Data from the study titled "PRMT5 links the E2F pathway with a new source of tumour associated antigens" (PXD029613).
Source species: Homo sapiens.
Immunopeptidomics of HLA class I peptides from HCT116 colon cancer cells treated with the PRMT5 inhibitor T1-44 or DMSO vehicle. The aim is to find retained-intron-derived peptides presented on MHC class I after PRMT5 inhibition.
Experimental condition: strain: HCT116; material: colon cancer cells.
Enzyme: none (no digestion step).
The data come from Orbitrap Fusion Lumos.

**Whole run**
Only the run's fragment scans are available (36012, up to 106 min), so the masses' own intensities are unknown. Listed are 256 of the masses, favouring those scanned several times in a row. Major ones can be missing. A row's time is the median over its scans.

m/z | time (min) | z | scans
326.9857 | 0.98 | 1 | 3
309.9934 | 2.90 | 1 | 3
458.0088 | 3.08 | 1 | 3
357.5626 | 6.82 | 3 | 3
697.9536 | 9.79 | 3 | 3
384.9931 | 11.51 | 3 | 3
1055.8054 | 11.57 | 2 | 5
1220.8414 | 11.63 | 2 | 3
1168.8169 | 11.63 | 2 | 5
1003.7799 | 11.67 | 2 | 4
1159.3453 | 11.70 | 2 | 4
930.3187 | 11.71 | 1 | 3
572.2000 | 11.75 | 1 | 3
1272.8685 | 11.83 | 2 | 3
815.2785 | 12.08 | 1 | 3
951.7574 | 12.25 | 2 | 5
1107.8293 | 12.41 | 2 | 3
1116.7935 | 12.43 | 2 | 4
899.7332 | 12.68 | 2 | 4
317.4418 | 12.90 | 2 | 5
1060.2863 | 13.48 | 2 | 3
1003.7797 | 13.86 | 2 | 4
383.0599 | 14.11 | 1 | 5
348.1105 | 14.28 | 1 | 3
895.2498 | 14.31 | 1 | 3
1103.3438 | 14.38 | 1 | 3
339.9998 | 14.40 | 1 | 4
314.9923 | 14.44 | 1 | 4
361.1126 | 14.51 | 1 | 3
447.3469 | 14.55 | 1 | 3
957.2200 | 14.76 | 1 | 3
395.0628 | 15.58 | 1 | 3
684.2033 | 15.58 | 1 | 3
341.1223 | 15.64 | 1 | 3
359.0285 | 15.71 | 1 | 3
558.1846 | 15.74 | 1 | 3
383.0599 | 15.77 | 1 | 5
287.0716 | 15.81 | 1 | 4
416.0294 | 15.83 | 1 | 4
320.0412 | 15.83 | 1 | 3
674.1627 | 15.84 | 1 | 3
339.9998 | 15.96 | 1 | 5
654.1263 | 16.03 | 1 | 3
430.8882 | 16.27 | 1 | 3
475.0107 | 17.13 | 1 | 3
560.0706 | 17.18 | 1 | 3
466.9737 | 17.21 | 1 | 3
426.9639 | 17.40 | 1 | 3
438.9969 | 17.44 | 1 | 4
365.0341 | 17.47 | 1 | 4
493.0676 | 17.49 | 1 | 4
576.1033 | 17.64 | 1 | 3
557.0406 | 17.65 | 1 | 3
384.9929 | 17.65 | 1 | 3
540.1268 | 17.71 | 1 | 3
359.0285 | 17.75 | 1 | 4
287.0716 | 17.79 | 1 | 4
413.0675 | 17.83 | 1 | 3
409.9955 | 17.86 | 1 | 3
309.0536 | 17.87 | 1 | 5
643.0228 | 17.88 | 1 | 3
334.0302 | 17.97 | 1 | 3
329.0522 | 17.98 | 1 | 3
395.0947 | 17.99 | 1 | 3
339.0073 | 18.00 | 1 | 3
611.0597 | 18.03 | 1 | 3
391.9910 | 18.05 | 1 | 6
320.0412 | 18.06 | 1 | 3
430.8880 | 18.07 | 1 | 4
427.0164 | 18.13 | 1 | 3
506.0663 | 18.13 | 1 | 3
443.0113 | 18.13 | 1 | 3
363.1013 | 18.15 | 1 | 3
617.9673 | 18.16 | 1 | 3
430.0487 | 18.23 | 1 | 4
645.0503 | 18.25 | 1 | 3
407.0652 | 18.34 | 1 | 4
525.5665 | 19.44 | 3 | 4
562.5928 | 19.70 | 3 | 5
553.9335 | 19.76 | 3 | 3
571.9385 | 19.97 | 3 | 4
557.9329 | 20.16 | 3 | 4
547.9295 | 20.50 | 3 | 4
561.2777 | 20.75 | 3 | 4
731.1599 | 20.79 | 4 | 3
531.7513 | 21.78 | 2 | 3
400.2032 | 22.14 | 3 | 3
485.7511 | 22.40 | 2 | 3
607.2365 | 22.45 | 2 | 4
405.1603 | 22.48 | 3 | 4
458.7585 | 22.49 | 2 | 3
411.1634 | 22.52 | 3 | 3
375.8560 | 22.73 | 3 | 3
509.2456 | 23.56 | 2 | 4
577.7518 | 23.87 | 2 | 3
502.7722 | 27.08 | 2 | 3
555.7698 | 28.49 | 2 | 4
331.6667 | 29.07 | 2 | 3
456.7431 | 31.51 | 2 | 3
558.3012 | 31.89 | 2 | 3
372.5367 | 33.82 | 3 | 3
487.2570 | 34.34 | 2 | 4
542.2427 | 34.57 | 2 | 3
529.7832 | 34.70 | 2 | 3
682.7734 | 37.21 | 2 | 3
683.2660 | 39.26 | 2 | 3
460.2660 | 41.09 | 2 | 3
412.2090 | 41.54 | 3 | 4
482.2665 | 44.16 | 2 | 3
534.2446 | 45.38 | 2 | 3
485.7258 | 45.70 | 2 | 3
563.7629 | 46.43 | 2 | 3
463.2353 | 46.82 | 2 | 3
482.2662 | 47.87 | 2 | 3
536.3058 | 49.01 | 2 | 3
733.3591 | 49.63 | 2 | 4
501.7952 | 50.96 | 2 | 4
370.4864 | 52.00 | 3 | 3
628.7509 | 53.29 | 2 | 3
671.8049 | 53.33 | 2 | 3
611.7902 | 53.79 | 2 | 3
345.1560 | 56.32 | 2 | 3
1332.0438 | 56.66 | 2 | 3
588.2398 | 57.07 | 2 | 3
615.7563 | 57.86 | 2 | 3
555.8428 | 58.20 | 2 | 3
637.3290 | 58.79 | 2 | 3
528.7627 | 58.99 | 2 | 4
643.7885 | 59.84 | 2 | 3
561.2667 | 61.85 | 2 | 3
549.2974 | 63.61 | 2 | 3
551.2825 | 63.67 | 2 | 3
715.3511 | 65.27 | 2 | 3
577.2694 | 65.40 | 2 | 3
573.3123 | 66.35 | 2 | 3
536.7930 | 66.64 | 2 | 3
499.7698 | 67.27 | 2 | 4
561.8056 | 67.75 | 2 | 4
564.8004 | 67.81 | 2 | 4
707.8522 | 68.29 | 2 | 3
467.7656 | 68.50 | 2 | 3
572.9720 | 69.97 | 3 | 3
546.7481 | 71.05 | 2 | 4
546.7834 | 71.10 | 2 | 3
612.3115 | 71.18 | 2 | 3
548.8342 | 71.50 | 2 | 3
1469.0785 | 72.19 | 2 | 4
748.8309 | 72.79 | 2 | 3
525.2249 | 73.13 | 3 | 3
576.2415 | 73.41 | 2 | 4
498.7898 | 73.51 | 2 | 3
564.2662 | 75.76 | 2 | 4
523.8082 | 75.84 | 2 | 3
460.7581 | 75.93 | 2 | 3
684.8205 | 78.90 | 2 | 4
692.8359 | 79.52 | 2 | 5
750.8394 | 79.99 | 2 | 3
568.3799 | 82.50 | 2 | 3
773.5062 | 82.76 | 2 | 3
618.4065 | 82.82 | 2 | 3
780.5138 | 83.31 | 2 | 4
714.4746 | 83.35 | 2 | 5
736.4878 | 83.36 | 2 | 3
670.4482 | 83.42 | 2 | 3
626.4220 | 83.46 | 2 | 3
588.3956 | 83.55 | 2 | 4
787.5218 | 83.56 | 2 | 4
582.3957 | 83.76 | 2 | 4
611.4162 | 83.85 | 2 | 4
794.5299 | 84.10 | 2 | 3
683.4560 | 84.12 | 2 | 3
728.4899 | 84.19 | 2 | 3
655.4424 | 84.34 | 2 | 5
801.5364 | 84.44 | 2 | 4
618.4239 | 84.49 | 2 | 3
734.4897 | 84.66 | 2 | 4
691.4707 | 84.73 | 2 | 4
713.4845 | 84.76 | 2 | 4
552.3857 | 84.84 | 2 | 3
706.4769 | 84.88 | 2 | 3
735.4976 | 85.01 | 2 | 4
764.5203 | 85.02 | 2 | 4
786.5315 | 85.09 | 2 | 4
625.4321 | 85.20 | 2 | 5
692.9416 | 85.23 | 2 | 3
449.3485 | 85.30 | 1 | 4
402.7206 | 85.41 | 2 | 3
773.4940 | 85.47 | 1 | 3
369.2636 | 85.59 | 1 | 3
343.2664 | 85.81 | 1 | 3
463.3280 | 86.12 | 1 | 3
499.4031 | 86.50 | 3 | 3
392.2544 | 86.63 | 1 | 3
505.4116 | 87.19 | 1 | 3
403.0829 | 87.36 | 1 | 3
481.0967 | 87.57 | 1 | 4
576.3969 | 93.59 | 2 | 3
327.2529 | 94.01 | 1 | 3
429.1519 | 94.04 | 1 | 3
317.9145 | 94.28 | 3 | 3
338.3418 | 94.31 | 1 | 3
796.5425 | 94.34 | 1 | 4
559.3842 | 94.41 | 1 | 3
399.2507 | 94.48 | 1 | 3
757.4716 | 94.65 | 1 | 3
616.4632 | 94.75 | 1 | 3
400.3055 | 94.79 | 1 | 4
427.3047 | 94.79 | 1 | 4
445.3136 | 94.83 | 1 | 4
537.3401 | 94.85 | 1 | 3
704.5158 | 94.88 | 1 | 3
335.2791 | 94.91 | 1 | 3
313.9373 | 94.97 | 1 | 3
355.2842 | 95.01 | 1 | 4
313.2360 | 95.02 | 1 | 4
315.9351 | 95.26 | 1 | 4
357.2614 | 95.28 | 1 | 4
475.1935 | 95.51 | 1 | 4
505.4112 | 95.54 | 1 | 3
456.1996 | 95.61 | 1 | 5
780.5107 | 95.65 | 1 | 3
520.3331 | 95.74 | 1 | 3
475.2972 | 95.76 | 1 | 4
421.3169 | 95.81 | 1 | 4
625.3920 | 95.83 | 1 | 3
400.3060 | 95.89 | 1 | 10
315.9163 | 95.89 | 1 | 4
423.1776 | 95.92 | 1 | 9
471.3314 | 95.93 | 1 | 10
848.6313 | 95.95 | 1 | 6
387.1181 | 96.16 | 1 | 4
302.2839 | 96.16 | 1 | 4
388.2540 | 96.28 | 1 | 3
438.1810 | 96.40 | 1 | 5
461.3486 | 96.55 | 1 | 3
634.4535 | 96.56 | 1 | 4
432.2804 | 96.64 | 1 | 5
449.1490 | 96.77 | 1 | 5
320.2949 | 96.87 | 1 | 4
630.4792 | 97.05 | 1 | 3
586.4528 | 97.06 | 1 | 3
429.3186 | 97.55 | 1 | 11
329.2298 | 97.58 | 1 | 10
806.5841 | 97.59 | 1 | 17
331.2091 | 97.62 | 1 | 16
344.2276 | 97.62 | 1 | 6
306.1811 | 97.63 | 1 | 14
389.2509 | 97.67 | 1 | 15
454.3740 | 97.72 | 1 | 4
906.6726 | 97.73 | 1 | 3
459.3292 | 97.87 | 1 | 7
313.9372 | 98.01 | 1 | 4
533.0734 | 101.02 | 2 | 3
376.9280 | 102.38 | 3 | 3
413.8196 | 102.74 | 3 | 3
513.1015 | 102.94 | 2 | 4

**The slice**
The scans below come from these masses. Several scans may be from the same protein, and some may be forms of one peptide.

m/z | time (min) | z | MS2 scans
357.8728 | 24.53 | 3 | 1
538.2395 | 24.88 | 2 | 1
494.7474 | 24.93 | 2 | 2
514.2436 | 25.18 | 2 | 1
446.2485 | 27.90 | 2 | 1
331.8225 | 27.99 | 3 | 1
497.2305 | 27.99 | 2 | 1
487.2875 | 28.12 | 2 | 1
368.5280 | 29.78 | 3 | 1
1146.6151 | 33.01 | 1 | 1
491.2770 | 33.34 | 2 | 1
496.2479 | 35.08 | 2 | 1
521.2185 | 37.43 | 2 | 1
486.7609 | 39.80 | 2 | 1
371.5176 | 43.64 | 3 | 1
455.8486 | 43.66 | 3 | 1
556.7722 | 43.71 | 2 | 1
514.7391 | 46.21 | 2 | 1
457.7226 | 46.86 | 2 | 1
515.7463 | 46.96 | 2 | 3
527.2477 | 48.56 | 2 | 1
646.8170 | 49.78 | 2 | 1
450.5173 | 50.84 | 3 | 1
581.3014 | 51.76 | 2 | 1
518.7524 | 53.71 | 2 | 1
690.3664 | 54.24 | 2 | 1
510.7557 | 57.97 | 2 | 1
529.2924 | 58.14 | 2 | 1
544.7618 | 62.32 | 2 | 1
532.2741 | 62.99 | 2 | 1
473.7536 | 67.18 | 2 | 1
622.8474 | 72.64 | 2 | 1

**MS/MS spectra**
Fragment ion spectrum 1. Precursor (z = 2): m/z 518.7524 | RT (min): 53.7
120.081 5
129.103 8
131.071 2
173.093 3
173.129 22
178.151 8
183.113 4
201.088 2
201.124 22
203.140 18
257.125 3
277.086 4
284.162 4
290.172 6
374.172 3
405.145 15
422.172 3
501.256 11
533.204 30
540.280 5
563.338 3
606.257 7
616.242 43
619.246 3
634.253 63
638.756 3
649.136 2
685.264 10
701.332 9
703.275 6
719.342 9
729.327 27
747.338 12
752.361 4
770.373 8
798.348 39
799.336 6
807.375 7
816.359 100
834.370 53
Identified fragments:
- b7-18, 816.359
- b5, 634.253
- b7, 834.370
- b5-18, 616.242
- b4, 533.204
- b6-18, 729.327
- internal LS, 201.124
- internal LS-28, 173.129
- y2, 203.140
- b3, 405.145
- b6, 747.338
- a6, 719.342
- b7-64, 770.373
- a5, 606.257
- y3, 290.172
- b2, 277.086
- internal LS-18, 183.113
- internal QQ, 257.125
Ranked matches:
  M(+15.99)EQQTLSIA, probability 50%
  M(+15.99)EQQTISIA, probability 50%
Mass alone cannot separate the I and L versions.
From: DNA replication licensing factor MCM5 (MCM5, P33992) (or a close relative)

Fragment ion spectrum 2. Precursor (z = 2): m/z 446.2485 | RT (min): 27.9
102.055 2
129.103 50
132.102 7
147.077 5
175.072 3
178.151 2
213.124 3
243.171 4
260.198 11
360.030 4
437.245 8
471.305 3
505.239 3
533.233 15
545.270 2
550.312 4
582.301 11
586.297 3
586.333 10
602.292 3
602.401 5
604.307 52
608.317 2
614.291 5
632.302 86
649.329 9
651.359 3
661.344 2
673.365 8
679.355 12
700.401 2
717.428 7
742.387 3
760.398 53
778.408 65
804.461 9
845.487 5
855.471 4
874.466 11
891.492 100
Identified fragments:
- precursor, 891.492
- b6, 632.302
- b7, 760.398
- a6, 604.307
- b5, 533.233
- y2, 260.198
- y7, 804.461
- precursor-18(2+), 437.245
- y1, 132.102
- y6, 717.428
- b6-18, 614.291
- y5, 602.401
- a2, 147.077
- y2-17, 243.171
- b2, 175.072
- a5, 505.239
- b7-18, 742.387
- internal RSVK, 471.305
- y6-17, 700.401
Ranked matches:
  SSDRSVKI, probability 99%
From: Protein SEC13 homolog (SEC13, P55735)

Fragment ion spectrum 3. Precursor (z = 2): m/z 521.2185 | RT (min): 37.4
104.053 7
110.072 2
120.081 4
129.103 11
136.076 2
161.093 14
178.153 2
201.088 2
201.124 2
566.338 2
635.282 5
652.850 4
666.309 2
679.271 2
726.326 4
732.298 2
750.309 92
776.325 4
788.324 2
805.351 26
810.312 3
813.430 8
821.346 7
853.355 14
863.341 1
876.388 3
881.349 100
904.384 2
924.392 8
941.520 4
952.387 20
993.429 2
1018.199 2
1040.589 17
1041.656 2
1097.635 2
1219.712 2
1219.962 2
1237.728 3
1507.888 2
Identified fragments:
- b7, 881.349
- b6, 750.309
- b8, 952.387
- y2, 161.093
- a7, 853.355
- a8, 924.392
- Imm-M, 104.053
- b5, 635.282
- b6-18, 732.298
- b2, 201.088
- Imm-Y, 136.076
- b7-18, 863.341
Ranked matches:
  AERYDDMAA, probability 99%
From: 14-3-3 protein gamma (YWHAG, P61981) (or a close relative)

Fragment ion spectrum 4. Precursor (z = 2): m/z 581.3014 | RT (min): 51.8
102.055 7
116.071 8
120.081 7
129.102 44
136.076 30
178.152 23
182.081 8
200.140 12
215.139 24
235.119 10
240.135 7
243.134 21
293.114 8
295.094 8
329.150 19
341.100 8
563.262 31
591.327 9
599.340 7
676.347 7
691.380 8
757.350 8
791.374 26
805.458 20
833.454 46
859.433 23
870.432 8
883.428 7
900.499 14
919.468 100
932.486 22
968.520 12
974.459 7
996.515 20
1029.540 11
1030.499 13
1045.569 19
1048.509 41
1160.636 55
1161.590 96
Identified fragments:
- y7, 919.468
- precursor, 1161.590
- b7, 833.454
- y8, 1048.509
- y4, 563.262
- Imm-Y, 136.076
- y6, 791.374
- a2, 215.139
- b2, 243.134
- b8, 996.515
- a7, 805.458
- y2, 329.150
- y8-18, 1030.499
- a8, 968.520
- b4-17(2+), 235.119
- Imm-E, 102.055
- Imm-F, 120.081
- y5, 676.347
- b5, 599.340
Ranked matches:
  IEKDLPHYF, probability 99%
From: Phospholipid hydroperoxide glutathione peroxidase GPX4 (GPX4, P36969)

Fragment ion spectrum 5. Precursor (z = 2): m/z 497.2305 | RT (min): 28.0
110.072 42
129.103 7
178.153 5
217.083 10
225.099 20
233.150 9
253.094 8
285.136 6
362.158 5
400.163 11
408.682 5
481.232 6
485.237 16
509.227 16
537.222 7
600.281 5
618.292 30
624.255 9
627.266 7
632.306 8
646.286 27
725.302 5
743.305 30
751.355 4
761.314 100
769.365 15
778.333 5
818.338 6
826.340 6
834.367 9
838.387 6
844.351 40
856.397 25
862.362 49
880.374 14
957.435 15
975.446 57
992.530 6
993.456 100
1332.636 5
Identified fragments:
- b6, 761.314
- precursor, 993.456
- b7, 862.362
- Imm-H, 110.072
- b7-18, 844.351
- a5, 618.292
- b6-18, 743.305
- b5, 646.286
- y7, 856.397
- b2, 225.099
- y4, 485.237
- b4, 509.227
- y6, 769.365
- internal FHD, 400.163
- internal DT, 217.083
- a7, 834.367
- y2, 233.150
- y5, 632.306
- internal HD, 253.094
- internal HFHD, 537.222
- a4, 481.232
- internal HF, 285.136
- y7-18, 838.387
- b3, 362.158
- y6-18, 751.355
Ranked matches:
  HSHFHDTL, probability 99%
From: Zinc transporter ZIP6 (SLC39A6, Q13433)

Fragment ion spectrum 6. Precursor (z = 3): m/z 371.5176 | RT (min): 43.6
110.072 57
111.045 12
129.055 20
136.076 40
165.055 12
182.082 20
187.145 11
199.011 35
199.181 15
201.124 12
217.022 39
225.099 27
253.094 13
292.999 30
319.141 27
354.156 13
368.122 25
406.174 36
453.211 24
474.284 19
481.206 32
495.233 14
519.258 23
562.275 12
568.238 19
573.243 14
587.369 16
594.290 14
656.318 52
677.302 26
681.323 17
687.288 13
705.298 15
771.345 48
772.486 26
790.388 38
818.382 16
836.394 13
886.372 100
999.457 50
Identified fragments:
- y7, 886.372
- Imm-H, 110.072
- y5, 656.318
- y8, 999.457
- y6, 771.345
- Imm-Y, 136.076
- y3, 406.174
- internal LDDH, 481.206
- y2, 319.141
- internal SH, 225.099
- internal DDH, 368.122
- internal DHIS, 453.211
- y4, 519.258
- y1, 182.082
- a2, 199.181
- b5, 594.290
- internal DH, 253.094
- internal IS, 201.124
Ranked matches:
  ILDDHISHY, probability 99%
From: Mesoderm-specific transcript homolog protein (MEST, Q5EB52)

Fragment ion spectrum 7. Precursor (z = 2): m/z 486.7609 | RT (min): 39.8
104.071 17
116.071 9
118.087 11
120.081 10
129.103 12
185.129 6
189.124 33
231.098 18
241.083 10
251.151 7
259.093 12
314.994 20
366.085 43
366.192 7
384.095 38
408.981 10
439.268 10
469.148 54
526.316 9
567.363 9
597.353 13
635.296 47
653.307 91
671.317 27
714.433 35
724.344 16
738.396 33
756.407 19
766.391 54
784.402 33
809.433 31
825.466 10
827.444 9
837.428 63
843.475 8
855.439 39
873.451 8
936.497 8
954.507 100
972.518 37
Identified fragments:
- b5-18, 653.307
- b7-18, 837.428
- b6-18, 766.391
- b7, 855.439
- precursor, 972.518
- y6, 714.433
- b6, 784.402
- y2, 189.124
- b5, 671.317
- a6, 756.407
- a2, 231.098
- b2, 259.093
- y1, 118.087
- y4, 439.268
- b2-18, 241.083
- Imm-F, 120.081
- y7-18, 825.466
- a7, 827.444
- y5, 567.363
- internal FKHI, 526.316
- y7, 843.475
- internal HI, 251.151
- internal IA, 185.129
Ranked matches:
  EEFKHIAV, probability 99%
From: Eukaryotic translation initiation factor 5B (EIF5B, O60841)

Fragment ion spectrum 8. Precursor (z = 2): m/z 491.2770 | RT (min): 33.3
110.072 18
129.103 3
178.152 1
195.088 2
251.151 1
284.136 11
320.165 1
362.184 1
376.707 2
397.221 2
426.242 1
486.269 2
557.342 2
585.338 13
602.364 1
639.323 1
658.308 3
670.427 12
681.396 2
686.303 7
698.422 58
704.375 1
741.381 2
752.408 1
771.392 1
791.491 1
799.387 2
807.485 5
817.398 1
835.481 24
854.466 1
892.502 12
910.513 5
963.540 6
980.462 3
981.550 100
Identified fragments:
- precursor, 981.550
- b6, 698.422
- b7, 835.481
- Imm-H, 110.072
- b5, 585.338
- a6, 670.427
- b8, 892.502
- y3, 284.136
- a7, 807.485
- b4, 486.269
- a5, 557.342
- y4, 397.221
- internal HG, 195.088
- b6-17, 681.396
- internal LH, 251.151
Ranked matches:
  RESIVLHGA, probability 99%
From: Mannose-1-phosphate guanylyltransferase regulatory subunit alpha (GMPPA, Q96IJ6)

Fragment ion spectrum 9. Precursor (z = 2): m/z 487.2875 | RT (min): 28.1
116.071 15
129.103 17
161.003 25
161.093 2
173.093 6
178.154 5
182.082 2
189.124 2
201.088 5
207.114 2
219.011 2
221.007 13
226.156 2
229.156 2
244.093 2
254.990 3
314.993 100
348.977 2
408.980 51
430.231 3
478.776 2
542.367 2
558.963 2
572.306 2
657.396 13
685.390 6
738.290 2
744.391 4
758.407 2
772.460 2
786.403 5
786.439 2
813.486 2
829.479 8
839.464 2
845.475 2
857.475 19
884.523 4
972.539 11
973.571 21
Identified fragments:
- precursor, 973.571
- a6, 657.396
- b6, 685.390
- b8, 884.523
- b5, 572.306
- b7, 813.486
- y8, 845.475
- precursor-17(2+), 478.776
- y2, 161.093
Ranked matches:
  KEQVSIKAA, probability 90%
From: Gamma-taxilin (TXLNG, Q9NUQ3)

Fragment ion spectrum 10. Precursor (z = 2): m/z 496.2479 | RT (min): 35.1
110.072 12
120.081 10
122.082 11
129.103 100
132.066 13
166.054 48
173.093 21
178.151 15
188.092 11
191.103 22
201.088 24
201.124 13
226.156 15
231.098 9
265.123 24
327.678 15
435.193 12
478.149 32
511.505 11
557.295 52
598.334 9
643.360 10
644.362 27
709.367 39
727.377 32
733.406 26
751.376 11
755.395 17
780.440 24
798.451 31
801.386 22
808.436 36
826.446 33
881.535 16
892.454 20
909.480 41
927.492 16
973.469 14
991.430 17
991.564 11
Identified fragments:
- y1, 166.054
- b6-18, 709.367
- b7-18, 808.436
- b7, 826.446
- b6, 727.377
- a7, 798.451
- y6, 733.406
- y2, 265.123
- y2-64, 201.124
- a2, 231.098
Ranked matches:
  EELRAQVM(+15.99), probability 90%
From: Eukaryotic translation initiation factor 5B (EIF5B, O60841)

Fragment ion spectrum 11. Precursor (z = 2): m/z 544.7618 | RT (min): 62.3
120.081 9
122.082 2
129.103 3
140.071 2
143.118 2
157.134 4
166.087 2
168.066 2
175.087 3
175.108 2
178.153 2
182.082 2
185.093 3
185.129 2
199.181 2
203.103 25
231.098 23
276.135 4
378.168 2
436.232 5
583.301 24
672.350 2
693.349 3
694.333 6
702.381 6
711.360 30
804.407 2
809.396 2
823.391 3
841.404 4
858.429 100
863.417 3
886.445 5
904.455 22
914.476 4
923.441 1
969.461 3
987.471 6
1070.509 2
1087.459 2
Identified fragments:
- y7, 858.429
- y6, 711.360
- a2, 203.103
- y5, 583.301
- b2, 231.098
- Imm-F, 120.081
- y6-17, 694.333
- y8, 987.471
- y4, 436.232
- y7-17, 841.404
- internal FQ, 276.135
- y8-18, 969.461
- y1, 166.087
- b6, 809.396
- b3, 378.168
- b8, 923.441
Ranked matches:
  TEFQFRGGF, probability 99%
From: Small ribosomal subunit protein eS10 (RPS10, P46783)

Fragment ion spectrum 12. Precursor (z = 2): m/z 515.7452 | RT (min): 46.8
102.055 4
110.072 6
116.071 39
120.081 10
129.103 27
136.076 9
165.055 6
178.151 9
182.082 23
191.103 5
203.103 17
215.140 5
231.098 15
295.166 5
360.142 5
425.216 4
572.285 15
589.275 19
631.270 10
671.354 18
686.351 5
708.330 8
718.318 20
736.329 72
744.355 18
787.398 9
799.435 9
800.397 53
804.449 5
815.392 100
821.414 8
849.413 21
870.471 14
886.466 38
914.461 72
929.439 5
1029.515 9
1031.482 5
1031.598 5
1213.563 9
Identified fragments:
- y6, 800.397
- y1, 182.082
- b7, 849.413
- y5, 671.354
- a2, 203.103
- b2, 231.098
- y4, 572.285
- Imm-F, 120.081
- Imm-Y, 136.076
- a7, 821.414
- b3, 360.142
- y7, 929.439
- y3, 425.216
- Imm-E, 102.055
Ranked matches:
  TEEVFRSY, probability 99%
From: Bcl-2 homologous antagonist/killer (BAK1, Q16611)

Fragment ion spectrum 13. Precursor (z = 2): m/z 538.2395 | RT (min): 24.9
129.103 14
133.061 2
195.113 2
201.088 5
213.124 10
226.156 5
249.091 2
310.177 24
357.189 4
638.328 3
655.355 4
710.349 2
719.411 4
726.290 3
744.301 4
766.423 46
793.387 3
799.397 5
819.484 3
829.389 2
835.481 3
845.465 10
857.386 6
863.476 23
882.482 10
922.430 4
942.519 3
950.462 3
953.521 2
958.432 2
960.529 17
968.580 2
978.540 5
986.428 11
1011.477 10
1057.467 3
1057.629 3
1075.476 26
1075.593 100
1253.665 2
Identified fragments:
- precursor, 1075.476
- b8, 986.428
- b7, 857.386
- y7, 799.397
- y2-18, 201.088
- b8-64, 922.430
- b6, 744.301
- b6-18, 726.290
- b7-64, 793.387
- a7, 829.389
- a8, 958.432
- a2, 249.091
Ranked matches:
  M(+15.99)ESDKHLEA, probability 90%
From: Nuclear pore complex protein Nup98-Nup96 (NUP98, P52948)

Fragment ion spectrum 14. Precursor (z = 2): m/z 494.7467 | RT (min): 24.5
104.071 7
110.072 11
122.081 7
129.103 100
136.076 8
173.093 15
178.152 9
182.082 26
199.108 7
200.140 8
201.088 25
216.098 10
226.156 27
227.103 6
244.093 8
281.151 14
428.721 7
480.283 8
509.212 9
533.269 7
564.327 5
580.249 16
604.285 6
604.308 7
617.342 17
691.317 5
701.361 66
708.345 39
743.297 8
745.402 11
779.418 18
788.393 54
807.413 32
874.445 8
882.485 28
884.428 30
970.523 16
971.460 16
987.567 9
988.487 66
Identified fragments:
- precursor, 988.487
- b6, 708.345
- b7, 807.413
- y1, 182.082
- a7, 779.418
- y5, 617.342
- b5, 580.249
- y2, 281.151
- y6, 745.402
- Imm-H, 110.072
- a2, 216.098
- b4, 509.212
- y7, 874.445
- b2, 244.093
- y4, 480.283
- Imm-Y, 136.076
- y7-18(2+), 428.721
- b6-17, 691.317
Ranked matches:
  NEQHAKVY, probability 99%
From: Cerebellar degeneration-related protein 2 (CDR2, Q01850) (or a close relative)

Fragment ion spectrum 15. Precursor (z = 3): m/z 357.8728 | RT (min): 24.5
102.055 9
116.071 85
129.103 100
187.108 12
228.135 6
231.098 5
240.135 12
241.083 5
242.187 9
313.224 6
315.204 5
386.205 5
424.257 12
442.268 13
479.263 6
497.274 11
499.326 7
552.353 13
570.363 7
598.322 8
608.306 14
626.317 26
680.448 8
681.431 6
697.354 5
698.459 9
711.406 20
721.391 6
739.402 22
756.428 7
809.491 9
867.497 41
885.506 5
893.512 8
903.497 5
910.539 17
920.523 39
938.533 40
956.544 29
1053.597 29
Identified fragments:
- y1, 116.071
- b7-18, 867.497
- b8-18, 938.533
- b8, 956.544
- b5-18, 626.317
- b6-18, 739.402
- internal ELKA, 442.268
- y2, 187.108
- b4-18, 497.274
- internal LK, 242.187
- a1, 102.055
- internal KKEL, 499.326
- internal LKA, 313.224
- b7, 885.506
- b2-18, 241.083
- y3, 315.204
- a2, 231.098
Ranked matches:
  EEKKELKAP, probability 90%
From: Transcription factor E2-alpha (TCF3, P15923)

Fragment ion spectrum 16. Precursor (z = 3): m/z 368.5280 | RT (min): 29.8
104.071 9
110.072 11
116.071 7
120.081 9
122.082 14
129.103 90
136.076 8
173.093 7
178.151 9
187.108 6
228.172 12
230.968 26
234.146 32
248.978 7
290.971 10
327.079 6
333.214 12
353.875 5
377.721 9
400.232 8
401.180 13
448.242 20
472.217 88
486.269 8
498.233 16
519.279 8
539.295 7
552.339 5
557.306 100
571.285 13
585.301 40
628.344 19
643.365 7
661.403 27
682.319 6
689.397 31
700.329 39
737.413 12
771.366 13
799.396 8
Identified fragments:
- a5, 557.306
- b4, 472.217
- b5, 585.301
- y2, 234.146
- y4, 448.242
- b7, 771.366
- internal ERD, 401.180
- y3, 333.214
- y5, 519.279
- a2, 173.093
Ranked matches:
  AERDLADVKS, probability 99%
From: Transcription factor 7-like 2 (TCF7L2, Q9NQB0)

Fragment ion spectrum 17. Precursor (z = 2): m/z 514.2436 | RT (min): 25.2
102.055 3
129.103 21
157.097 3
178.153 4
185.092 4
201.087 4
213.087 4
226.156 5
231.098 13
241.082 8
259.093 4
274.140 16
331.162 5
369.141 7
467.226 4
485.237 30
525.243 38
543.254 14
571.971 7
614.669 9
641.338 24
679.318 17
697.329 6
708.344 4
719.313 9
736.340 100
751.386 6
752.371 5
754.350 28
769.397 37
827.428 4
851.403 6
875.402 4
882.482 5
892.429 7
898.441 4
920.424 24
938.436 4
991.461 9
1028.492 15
Identified fragments:
- b7-18, 736.340
- b4-18, 525.243
- y8, 769.397
- y6, 485.237
- b7, 754.350
- y7, 641.338
- b9-18, 920.424
- b6-18, 679.318
- y3, 274.140
- b4, 543.254
- a2, 231.098
- b2-18, 241.082
- b3-18, 369.141
- y8-18, 751.386
- b8, 851.403
- b6, 697.329
- y8-17, 752.371
- y4, 331.162
- b2, 259.093
- b9, 938.436
- y9, 898.441
- internal PS, 185.092
- y6-18, 467.226
- internal PS-28, 157.097
- a1, 102.055
Ranked matches:
  EEQRPGGPSA, probability 99%
From: RNA polymerase II-associated protein 1 (RPAP1, Q9BWH6)

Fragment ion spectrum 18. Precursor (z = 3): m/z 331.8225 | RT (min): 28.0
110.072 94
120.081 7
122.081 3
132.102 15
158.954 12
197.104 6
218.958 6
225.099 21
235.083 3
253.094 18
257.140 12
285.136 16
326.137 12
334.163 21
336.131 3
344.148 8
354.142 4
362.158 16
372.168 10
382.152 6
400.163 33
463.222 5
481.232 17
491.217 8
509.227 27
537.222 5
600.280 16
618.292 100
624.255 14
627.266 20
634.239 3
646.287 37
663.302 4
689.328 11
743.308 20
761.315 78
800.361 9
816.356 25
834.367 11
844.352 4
The same neutral mass as scan 5, in a different charge state and at about the same time. The peaks in common include scan 5's b2, b3, b4, b5 and b6.
Identified fragments:
- a5, 618.292
- Imm-H, 110.072
- b6, 761.315
- b5, 646.287
- internal FHD, 400.163
- b4, 509.227
- b2, 225.099
- a3, 334.163
- b6-18, 743.308
- internal HD, 253.094
- a4, 481.232
- b3, 362.158
- internal HF, 285.136
- y1, 132.102
- internal HF-28, 257.140
- internal SHF, 372.168
- b3-18, 344.148
- b4-18, 491.217
- Imm-F, 120.081
- a2, 197.104
- internal HFHD, 537.222
- b7-18, 844.352
- internal HDT, 354.142
- internal HDT-18, 336.131
Ranked matches:
  HSHFHDTL, probability 99%
From: Zinc transporter ZIP6 (SLC39A6, Q13433)

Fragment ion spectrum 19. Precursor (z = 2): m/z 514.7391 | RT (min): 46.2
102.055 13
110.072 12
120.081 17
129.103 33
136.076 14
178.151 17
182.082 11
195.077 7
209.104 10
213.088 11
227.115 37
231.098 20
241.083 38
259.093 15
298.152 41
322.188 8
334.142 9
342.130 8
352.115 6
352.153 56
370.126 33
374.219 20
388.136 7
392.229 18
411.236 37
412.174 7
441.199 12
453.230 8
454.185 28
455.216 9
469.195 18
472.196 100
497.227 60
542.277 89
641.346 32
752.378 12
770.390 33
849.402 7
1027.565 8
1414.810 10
Identified fragments:
- y5, 542.277
- y3, 298.152
- b2-18, 241.083
- y2, 227.115
- y4, 411.236
- b3-18, 370.126
- y7, 770.390
- y6, 641.346
- a2, 231.098
- b4-18, 469.195
- b2, 259.093
- a1, 102.055
- Imm-H, 110.072
- y7-18, 752.378
- y2-18, 209.104
- internal IAH, 322.188
- internal MIAH, 453.230
- b3, 388.136
Ranked matches:
  EEEVMIAHA, probability 99%
From: Zinc transporter ZIP6 (SLC39A6, Q13433)

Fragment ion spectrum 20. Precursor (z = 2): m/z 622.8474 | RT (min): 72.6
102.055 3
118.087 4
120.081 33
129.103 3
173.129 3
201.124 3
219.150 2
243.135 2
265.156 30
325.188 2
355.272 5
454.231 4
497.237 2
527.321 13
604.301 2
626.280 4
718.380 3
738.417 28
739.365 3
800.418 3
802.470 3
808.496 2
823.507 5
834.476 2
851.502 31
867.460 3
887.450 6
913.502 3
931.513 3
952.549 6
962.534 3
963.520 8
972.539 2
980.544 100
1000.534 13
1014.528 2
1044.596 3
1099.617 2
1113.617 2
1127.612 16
Identified fragments:
- b9, 980.544
- Imm-F, 120.081
- b8, 851.502
- y2, 265.156
- b7, 738.417
- b10, 1127.612
- b5, 527.321
- b9-17, 963.520
- a9, 952.549
- b3, 355.272
- a8, 823.507
- y1, 118.087
- internal PNLE, 454.231
- Imm-E, 102.055
- b9-18, 962.534
- y6, 718.380
- a10, 1099.617
- internal LE, 243.135
- y5-17, 604.301
- b8-17, 834.476
- internal PNL, 325.188
Ranked matches:
  KLIGDPNLEFV, probability 99%
From: GTP-binding nuclear protein Ran (RAN, P62826)

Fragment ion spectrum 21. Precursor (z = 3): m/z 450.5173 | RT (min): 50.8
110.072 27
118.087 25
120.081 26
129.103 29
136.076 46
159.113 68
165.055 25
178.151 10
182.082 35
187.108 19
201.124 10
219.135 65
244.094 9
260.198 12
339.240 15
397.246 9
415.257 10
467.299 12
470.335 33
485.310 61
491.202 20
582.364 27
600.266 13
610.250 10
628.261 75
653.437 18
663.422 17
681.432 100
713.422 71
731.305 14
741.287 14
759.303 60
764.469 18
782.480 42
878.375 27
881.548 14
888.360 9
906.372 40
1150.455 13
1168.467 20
Identified fragments:
- b5, 628.261
- b6, 759.303
- Imm-Y, 136.076
- b7, 906.372
- y1, 182.082
- Imm-H, 110.072
- a7, 878.375
- Imm-F, 120.081
- b4, 491.202
- b9, 1168.467
- b6-18, 741.287
- a6, 731.305
- a5, 600.266
- b9-18, 1150.455
- b5-18, 610.250
- b7-18, 888.360
Ranked matches:
  HTDHHMFFDY, probability 99%
From: Lathosterol oxidase (SC5D, O75845)
Another precursor seems to contribute: KLGSVPVTV/2 at m/z 450.28, with y1 118.087, y2 219.135, y4 415.257, b5 485.310, b6 582.364, b7 681.432, b8 782.480

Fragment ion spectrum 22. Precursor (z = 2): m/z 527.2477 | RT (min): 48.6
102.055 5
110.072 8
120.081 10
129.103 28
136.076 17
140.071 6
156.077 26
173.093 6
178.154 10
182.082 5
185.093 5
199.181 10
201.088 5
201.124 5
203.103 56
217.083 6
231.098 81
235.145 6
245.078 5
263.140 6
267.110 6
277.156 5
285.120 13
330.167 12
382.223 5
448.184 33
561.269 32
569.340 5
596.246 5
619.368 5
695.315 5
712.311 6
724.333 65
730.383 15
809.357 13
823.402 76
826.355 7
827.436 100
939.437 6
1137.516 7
Identified fragments:
- b2, 231.098
- y6, 823.402
- y5, 724.333
- a2, 203.103
- y3, 448.184
- y4, 561.269
- y1, 156.077
- Imm-Y, 136.076
- y2, 285.120
- b3, 330.167
- Imm-H, 110.072
- y2-18, 267.110
- internal VY-28, 235.145
- internal VY, 263.140
- Imm-E, 102.055
- internal YI, 277.156
Ranked matches:
  TEVYIYEH, probability 99%
From: 85/88 kDa calcium-independent phospholipase A2 (PLA2G6, O60733)

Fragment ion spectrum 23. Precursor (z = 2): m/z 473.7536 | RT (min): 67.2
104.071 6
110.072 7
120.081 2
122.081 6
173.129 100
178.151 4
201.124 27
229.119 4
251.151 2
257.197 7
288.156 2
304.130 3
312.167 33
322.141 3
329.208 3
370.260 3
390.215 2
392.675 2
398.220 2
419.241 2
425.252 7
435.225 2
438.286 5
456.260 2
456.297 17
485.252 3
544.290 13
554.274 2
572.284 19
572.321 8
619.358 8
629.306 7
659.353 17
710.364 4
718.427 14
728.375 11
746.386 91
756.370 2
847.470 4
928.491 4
Identified fragments:
- a2, 173.129
- y7, 746.386
- y3, 312.167
- b2, 201.124
- y6, 659.353
- y7-18, 728.375
- y5, 572.321
- y4, 425.252
- Imm-H, 110.072
- internal SFLH, 485.252
- internal SSF-18, 304.130
- internal SSF, 322.141
- internal FLH, 398.220
- internal LH, 251.151
- b3, 288.156
- Imm-F, 120.081
- internal LSSF, 435.225
Ranked matches:
  SLSSFLHGV, probability 99%
From: Alsin (ALS2, Q96Q42)

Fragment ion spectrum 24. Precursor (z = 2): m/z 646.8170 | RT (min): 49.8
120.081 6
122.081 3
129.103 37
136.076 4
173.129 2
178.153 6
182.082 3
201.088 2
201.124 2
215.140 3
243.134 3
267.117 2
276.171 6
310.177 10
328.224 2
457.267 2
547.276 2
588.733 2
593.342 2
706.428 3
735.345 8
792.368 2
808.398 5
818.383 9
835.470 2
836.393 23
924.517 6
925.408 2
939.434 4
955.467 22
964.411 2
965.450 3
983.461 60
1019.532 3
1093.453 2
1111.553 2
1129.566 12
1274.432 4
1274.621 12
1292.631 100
Identified fragments:
- precursor, 1292.631
- b9, 983.461
- b8, 836.393
- a9, 955.467
- y2, 310.177
- b8-18, 818.383
- b7, 735.345
- Imm-F, 120.081
- a8, 808.398
- Imm-Y, 136.076
- y8, 1019.532
- b9-18, 965.450
- y1, 182.082
- b10-18(2+), 547.276
- b10, 1111.553
Ranked matches:
  GTDRTGFTFKY, probability 99%
From: DNA replication licensing factor MCM5 (MCM5, P33992)

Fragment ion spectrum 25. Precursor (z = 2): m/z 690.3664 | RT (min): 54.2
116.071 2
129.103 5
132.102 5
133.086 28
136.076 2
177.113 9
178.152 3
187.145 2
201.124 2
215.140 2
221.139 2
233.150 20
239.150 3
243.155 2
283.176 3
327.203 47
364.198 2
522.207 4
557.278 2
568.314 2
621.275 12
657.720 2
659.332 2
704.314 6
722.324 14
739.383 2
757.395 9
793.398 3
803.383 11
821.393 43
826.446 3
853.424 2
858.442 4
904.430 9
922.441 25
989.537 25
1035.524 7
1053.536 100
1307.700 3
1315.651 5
Identified fragments: -
Ranked matches: unidentified

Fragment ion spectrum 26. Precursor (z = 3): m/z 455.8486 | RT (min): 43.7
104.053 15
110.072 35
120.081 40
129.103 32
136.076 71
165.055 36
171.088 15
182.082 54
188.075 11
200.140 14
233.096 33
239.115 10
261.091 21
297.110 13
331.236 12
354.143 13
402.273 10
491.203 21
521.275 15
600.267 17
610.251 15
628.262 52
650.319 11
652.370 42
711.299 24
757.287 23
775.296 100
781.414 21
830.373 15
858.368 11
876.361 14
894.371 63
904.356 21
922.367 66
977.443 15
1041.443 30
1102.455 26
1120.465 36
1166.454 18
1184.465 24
Relative to scan 21, the neutral mass is about 15.99 Da heavier. The peaks in common include that scan's b4, b5 and y1. Shifted by that mass: scan 21's b6 to 775.296, b7 to 922.367, b9 to 1184.465.
Identified fragments:
- b6, 775.296
- Imm-Y, 136.076
- b7, 922.367
- a7, 894.371
- y1, 182.082
- b5, 628.262
- Imm-F, 120.081
- b9-64, 1120.465
- Imm-H, 110.072
- b9, 1184.465
- b6-64, 711.299
- b6-18, 757.287
- b7-18, 904.356
- b4, 491.203
- b9-18, 1166.454
- a5, 600.267
- Imm-M, 104.053
- b5-18, 610.251
- b3, 354.143
- y2, 297.110
- b7-64, 858.368
- b2, 239.115
Ranked matches:
  HTDHHM(+15.99)FFDY, probability 99%
From: Lathosterol oxidase (SC5D, O75845)
Another precursor seems to contribute: MESYAKAL/2 at m/z 456.73, with b2 261.091, y3 331.236, y4 402.273, y6 652.370, y7 781.414

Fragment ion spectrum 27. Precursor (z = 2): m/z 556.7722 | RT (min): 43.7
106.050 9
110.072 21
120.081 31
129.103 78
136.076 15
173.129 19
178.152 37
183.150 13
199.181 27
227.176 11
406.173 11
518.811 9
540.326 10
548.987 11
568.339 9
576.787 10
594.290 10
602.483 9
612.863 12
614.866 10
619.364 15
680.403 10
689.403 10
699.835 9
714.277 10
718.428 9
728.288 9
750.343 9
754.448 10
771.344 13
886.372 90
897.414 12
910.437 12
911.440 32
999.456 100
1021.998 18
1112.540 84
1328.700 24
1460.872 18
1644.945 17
The same neutral mass as scan 6, at another charge and at about the same time. The peaks in common include that scan's b5, y3, y6, y7 and y8.
Identified fragments:
- y8, 999.456
- y7, 886.372
- precursor, 1112.540
- a2, 199.181
- Imm-H, 110.072
- Imm-Y, 136.076
- y6, 771.344
- b2, 227.176
- y3, 406.173
- b5, 594.290
Ranked matches:
  ILDDHISHY, probability 99%
From: Mesoderm-specific transcript homolog protein (MEST, Q5EB52)

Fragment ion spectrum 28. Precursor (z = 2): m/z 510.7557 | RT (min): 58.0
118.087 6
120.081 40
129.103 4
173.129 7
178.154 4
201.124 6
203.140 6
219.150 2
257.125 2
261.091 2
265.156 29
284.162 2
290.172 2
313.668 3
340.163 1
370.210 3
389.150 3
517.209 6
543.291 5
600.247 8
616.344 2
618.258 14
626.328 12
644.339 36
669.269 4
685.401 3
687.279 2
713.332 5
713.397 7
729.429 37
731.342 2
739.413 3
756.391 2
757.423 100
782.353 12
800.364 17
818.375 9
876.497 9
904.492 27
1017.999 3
Identified fragments:
- b7-18, 800.364
- b5, 618.258
- b7, 818.375
- b5-18, 600.247
- y2, 203.140
- b4, 517.209
- b6-18, 713.332
- b3, 389.150
- b6, 731.342
- b2, 261.091
- y3, 290.172
Ranked matches:
  MEQQTLSIA, probability 50%
  MEQQTISIA, probability 50%
Mass alone cannot separate the I and L versions.
From: DNA replication licensing factor MCM5 (MCM5, P33992) (or a close relative)

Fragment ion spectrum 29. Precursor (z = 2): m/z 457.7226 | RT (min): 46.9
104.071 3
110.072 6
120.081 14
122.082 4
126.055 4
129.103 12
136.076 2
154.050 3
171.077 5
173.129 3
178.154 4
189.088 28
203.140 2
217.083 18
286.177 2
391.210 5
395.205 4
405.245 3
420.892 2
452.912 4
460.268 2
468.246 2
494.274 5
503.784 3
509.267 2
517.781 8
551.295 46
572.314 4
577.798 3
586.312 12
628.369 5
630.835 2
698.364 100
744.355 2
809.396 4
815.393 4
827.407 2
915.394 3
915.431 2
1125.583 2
Identified fragments:
- y6, 698.364
- y5, 551.295
- a2, 189.088
- b2, 217.083
- Imm-F, 120.081
- y4, 494.274
- y7-18, 809.396
- y3, 395.205
- y7, 827.407
- internal FGVR, 460.268
- Imm-Y, 136.076
Ranked matches:
  SEFGVRGY, probability 99%
From: Protein disulfide-isomerase TMX3 (TMX3, Q96JJ7)

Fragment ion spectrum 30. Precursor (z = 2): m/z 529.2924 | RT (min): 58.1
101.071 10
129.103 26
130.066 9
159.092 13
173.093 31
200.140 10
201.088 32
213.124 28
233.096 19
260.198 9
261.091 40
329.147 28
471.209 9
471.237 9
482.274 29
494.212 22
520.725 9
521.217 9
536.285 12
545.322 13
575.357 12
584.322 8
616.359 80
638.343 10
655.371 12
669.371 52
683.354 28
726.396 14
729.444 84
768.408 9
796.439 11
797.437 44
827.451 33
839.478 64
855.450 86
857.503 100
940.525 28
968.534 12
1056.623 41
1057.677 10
Identified fragments:
- y7, 857.503
- b7, 855.450
- y6, 729.444
- y5, 616.359
- b6, 669.371
- a7, 827.451
- b2, 201.088
- a2, 173.093
- b3, 329.147
- y4, 545.322
- Imm-W, 159.092
- b8, 968.534
- Imm-Q, 101.071
Ranked matches:
  AEQIARWIA, probability 99%
From: Dolichyl-diphosphooligosaccharide--protein glycosyltransferase subunit MAGT1 (MAGT1, Q9H0U3)

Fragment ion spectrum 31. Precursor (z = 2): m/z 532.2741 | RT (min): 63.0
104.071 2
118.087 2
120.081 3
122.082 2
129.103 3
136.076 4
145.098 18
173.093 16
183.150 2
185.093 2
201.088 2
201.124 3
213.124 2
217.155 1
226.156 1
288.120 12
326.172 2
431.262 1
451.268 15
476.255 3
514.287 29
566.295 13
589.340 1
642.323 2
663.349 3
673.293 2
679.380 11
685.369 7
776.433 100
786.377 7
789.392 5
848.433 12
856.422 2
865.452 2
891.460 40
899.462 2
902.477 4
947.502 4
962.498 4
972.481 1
Identified fragments:
- y6, 776.433
- y7, 891.460
- a2, 145.098
- b2, 173.093
- y3, 451.268
- y4, 566.295
- b3, 288.120
- y5, 679.380
- Imm-Y, 136.076
- y8, 962.498
- internal DPL, 326.172
Ranked matches:
  TADPLDYRL, probability 99%
From: Nuclear pore complex protein Nup98-Nup96 (NUP98, P52948)

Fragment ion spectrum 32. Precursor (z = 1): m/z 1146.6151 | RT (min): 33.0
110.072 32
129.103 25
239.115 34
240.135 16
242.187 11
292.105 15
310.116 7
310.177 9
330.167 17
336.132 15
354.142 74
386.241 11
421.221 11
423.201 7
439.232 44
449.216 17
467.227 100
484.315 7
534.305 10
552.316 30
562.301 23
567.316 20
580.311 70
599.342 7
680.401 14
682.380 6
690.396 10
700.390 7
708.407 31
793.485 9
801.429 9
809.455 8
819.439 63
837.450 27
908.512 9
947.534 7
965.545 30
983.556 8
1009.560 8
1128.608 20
Identified fragments:
- b4, 467.227
- b3, 354.142
- b5, 580.311
- b7-18, 819.439
- a4, 439.232
- b2, 239.115
- Imm-H, 110.072
- b6, 708.407
- a5, 552.316
- b8, 965.545
- b7, 837.450
- b5-18, 562.301
- precursor-18, 1128.608
- y4, 567.316
- b4-18, 449.216
- internal TDI, 330.167
- y5, 680.401
- internal KEK, 386.241
- internal LK, 242.187
- b6-18, 690.396
- y6, 793.485
- y2, 310.177
- y7, 908.512
- a7, 809.455
- y8, 1009.560
- b8-18, 947.534
- internal ILKE, 484.315
Ranked matches:
  HTDILKEKY, probability 99%
From: tRNA-uridine aminocarboxypropyltransferase 1 (DTWD1, Q8N5C7)

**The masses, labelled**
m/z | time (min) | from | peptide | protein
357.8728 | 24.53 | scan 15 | EEKKELKAP | TCF3
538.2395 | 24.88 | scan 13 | M(+15.99)ESDKHLEA | NUP98
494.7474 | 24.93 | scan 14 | NEQHAKVY | CDR2 (or a close relative)
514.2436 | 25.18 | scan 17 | EEQRPGGPSA | RPAP1
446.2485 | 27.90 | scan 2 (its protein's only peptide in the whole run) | SSDRSVKI | SEC13 (rests on one peptide)
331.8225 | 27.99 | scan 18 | HSHFHDTL | SLC39A6
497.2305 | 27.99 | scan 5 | HSHFHDTL | SLC39A6
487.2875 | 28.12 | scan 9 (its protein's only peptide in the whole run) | KEQVSIKAA | TXLNG (rests on one peptide)
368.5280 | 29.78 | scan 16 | AERDLADVKS | TCF7L2
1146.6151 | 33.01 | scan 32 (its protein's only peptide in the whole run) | HTDILKEKY | DTWD1 (rests on one peptide)
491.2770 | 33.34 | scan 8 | RESIVLHGA | GMPPA
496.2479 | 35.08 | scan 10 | EELRAQVM(+15.99) | EIF5B
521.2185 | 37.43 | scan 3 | AERYDDMAA | YWHAG (or a close relative)
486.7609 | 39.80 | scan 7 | EEFKHIAV | EIF5B
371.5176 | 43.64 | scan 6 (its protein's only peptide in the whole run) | ILDDHISHY | MEST (rests on one peptide)
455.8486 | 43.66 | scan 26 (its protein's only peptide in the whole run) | HTDHHM(+15.99)FFDY | SC5D (rests on one peptide)
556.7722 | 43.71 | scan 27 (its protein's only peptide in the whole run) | ILDDHISHY | MEST (rests on one peptide)
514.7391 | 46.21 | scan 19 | EEEVMIAHA | SLC39A6
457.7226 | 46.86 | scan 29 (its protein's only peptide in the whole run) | SEFGVRGY | TMX3 (rests on one peptide)
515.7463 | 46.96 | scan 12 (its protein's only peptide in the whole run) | TEEVFRSY | BAK1 (rests on one peptide)
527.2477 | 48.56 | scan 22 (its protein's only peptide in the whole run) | TEVYIYEH | PLA2G6 (rests on one peptide)
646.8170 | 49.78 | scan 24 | GTDRTGFTFKY | MCM5
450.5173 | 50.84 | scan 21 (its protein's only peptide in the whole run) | HTDHHMFFDY | SC5D (rests on one peptide)
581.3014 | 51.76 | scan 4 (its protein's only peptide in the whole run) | IEKDLPHYF | GPX4 (rests on one peptide)
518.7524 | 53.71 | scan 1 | M(+15.99)EQQTLSIA (I or L uncertain) | MCM5 (or a close relative)
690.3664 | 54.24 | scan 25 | unknown | -
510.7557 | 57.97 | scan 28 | MEQQTLSIA (I or L uncertain) | MCM5 (or a close relative)
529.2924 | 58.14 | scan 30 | AEQIARWIA | MAGT1
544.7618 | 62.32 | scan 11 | TEFQFRGGF | RPS10
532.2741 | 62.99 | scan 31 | TADPLDYRL | NUP98
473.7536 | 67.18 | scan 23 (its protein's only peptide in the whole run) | SLSSFLHGV | ALS2 (rests on one peptide)
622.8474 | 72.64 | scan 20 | KLIGDPNLEFV | RAN

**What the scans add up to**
- Scans 1, 24 and 28: 2 peptides of DNA replication licensing factor MCM5 (MCM5, P33992). These scans cover residues 45-55 and 462-470 of its 734 residues. 1 of the peptides could also come from a close relative.
- Scans 5, 18 and 19: 2 peptides of Zinc transporter ZIP6 (SLC39A6, Q13433). These scans cover residues 514-522 and 541-548 of its 755 residues.
- Scans 7 and 10: 2 peptides of Eukaryotic translation initiation factor 5B (EIF5B, O60841). These scans cover residues 854-861 and 1082-1089 of its 1220 residues.
- Scans 13 and 31: 2 peptides of Nuclear pore complex protein Nup98-Nup96 (NUP98, P52948). These scans cover residues 1516-1524 and 1626-1634 of its 1817 residues.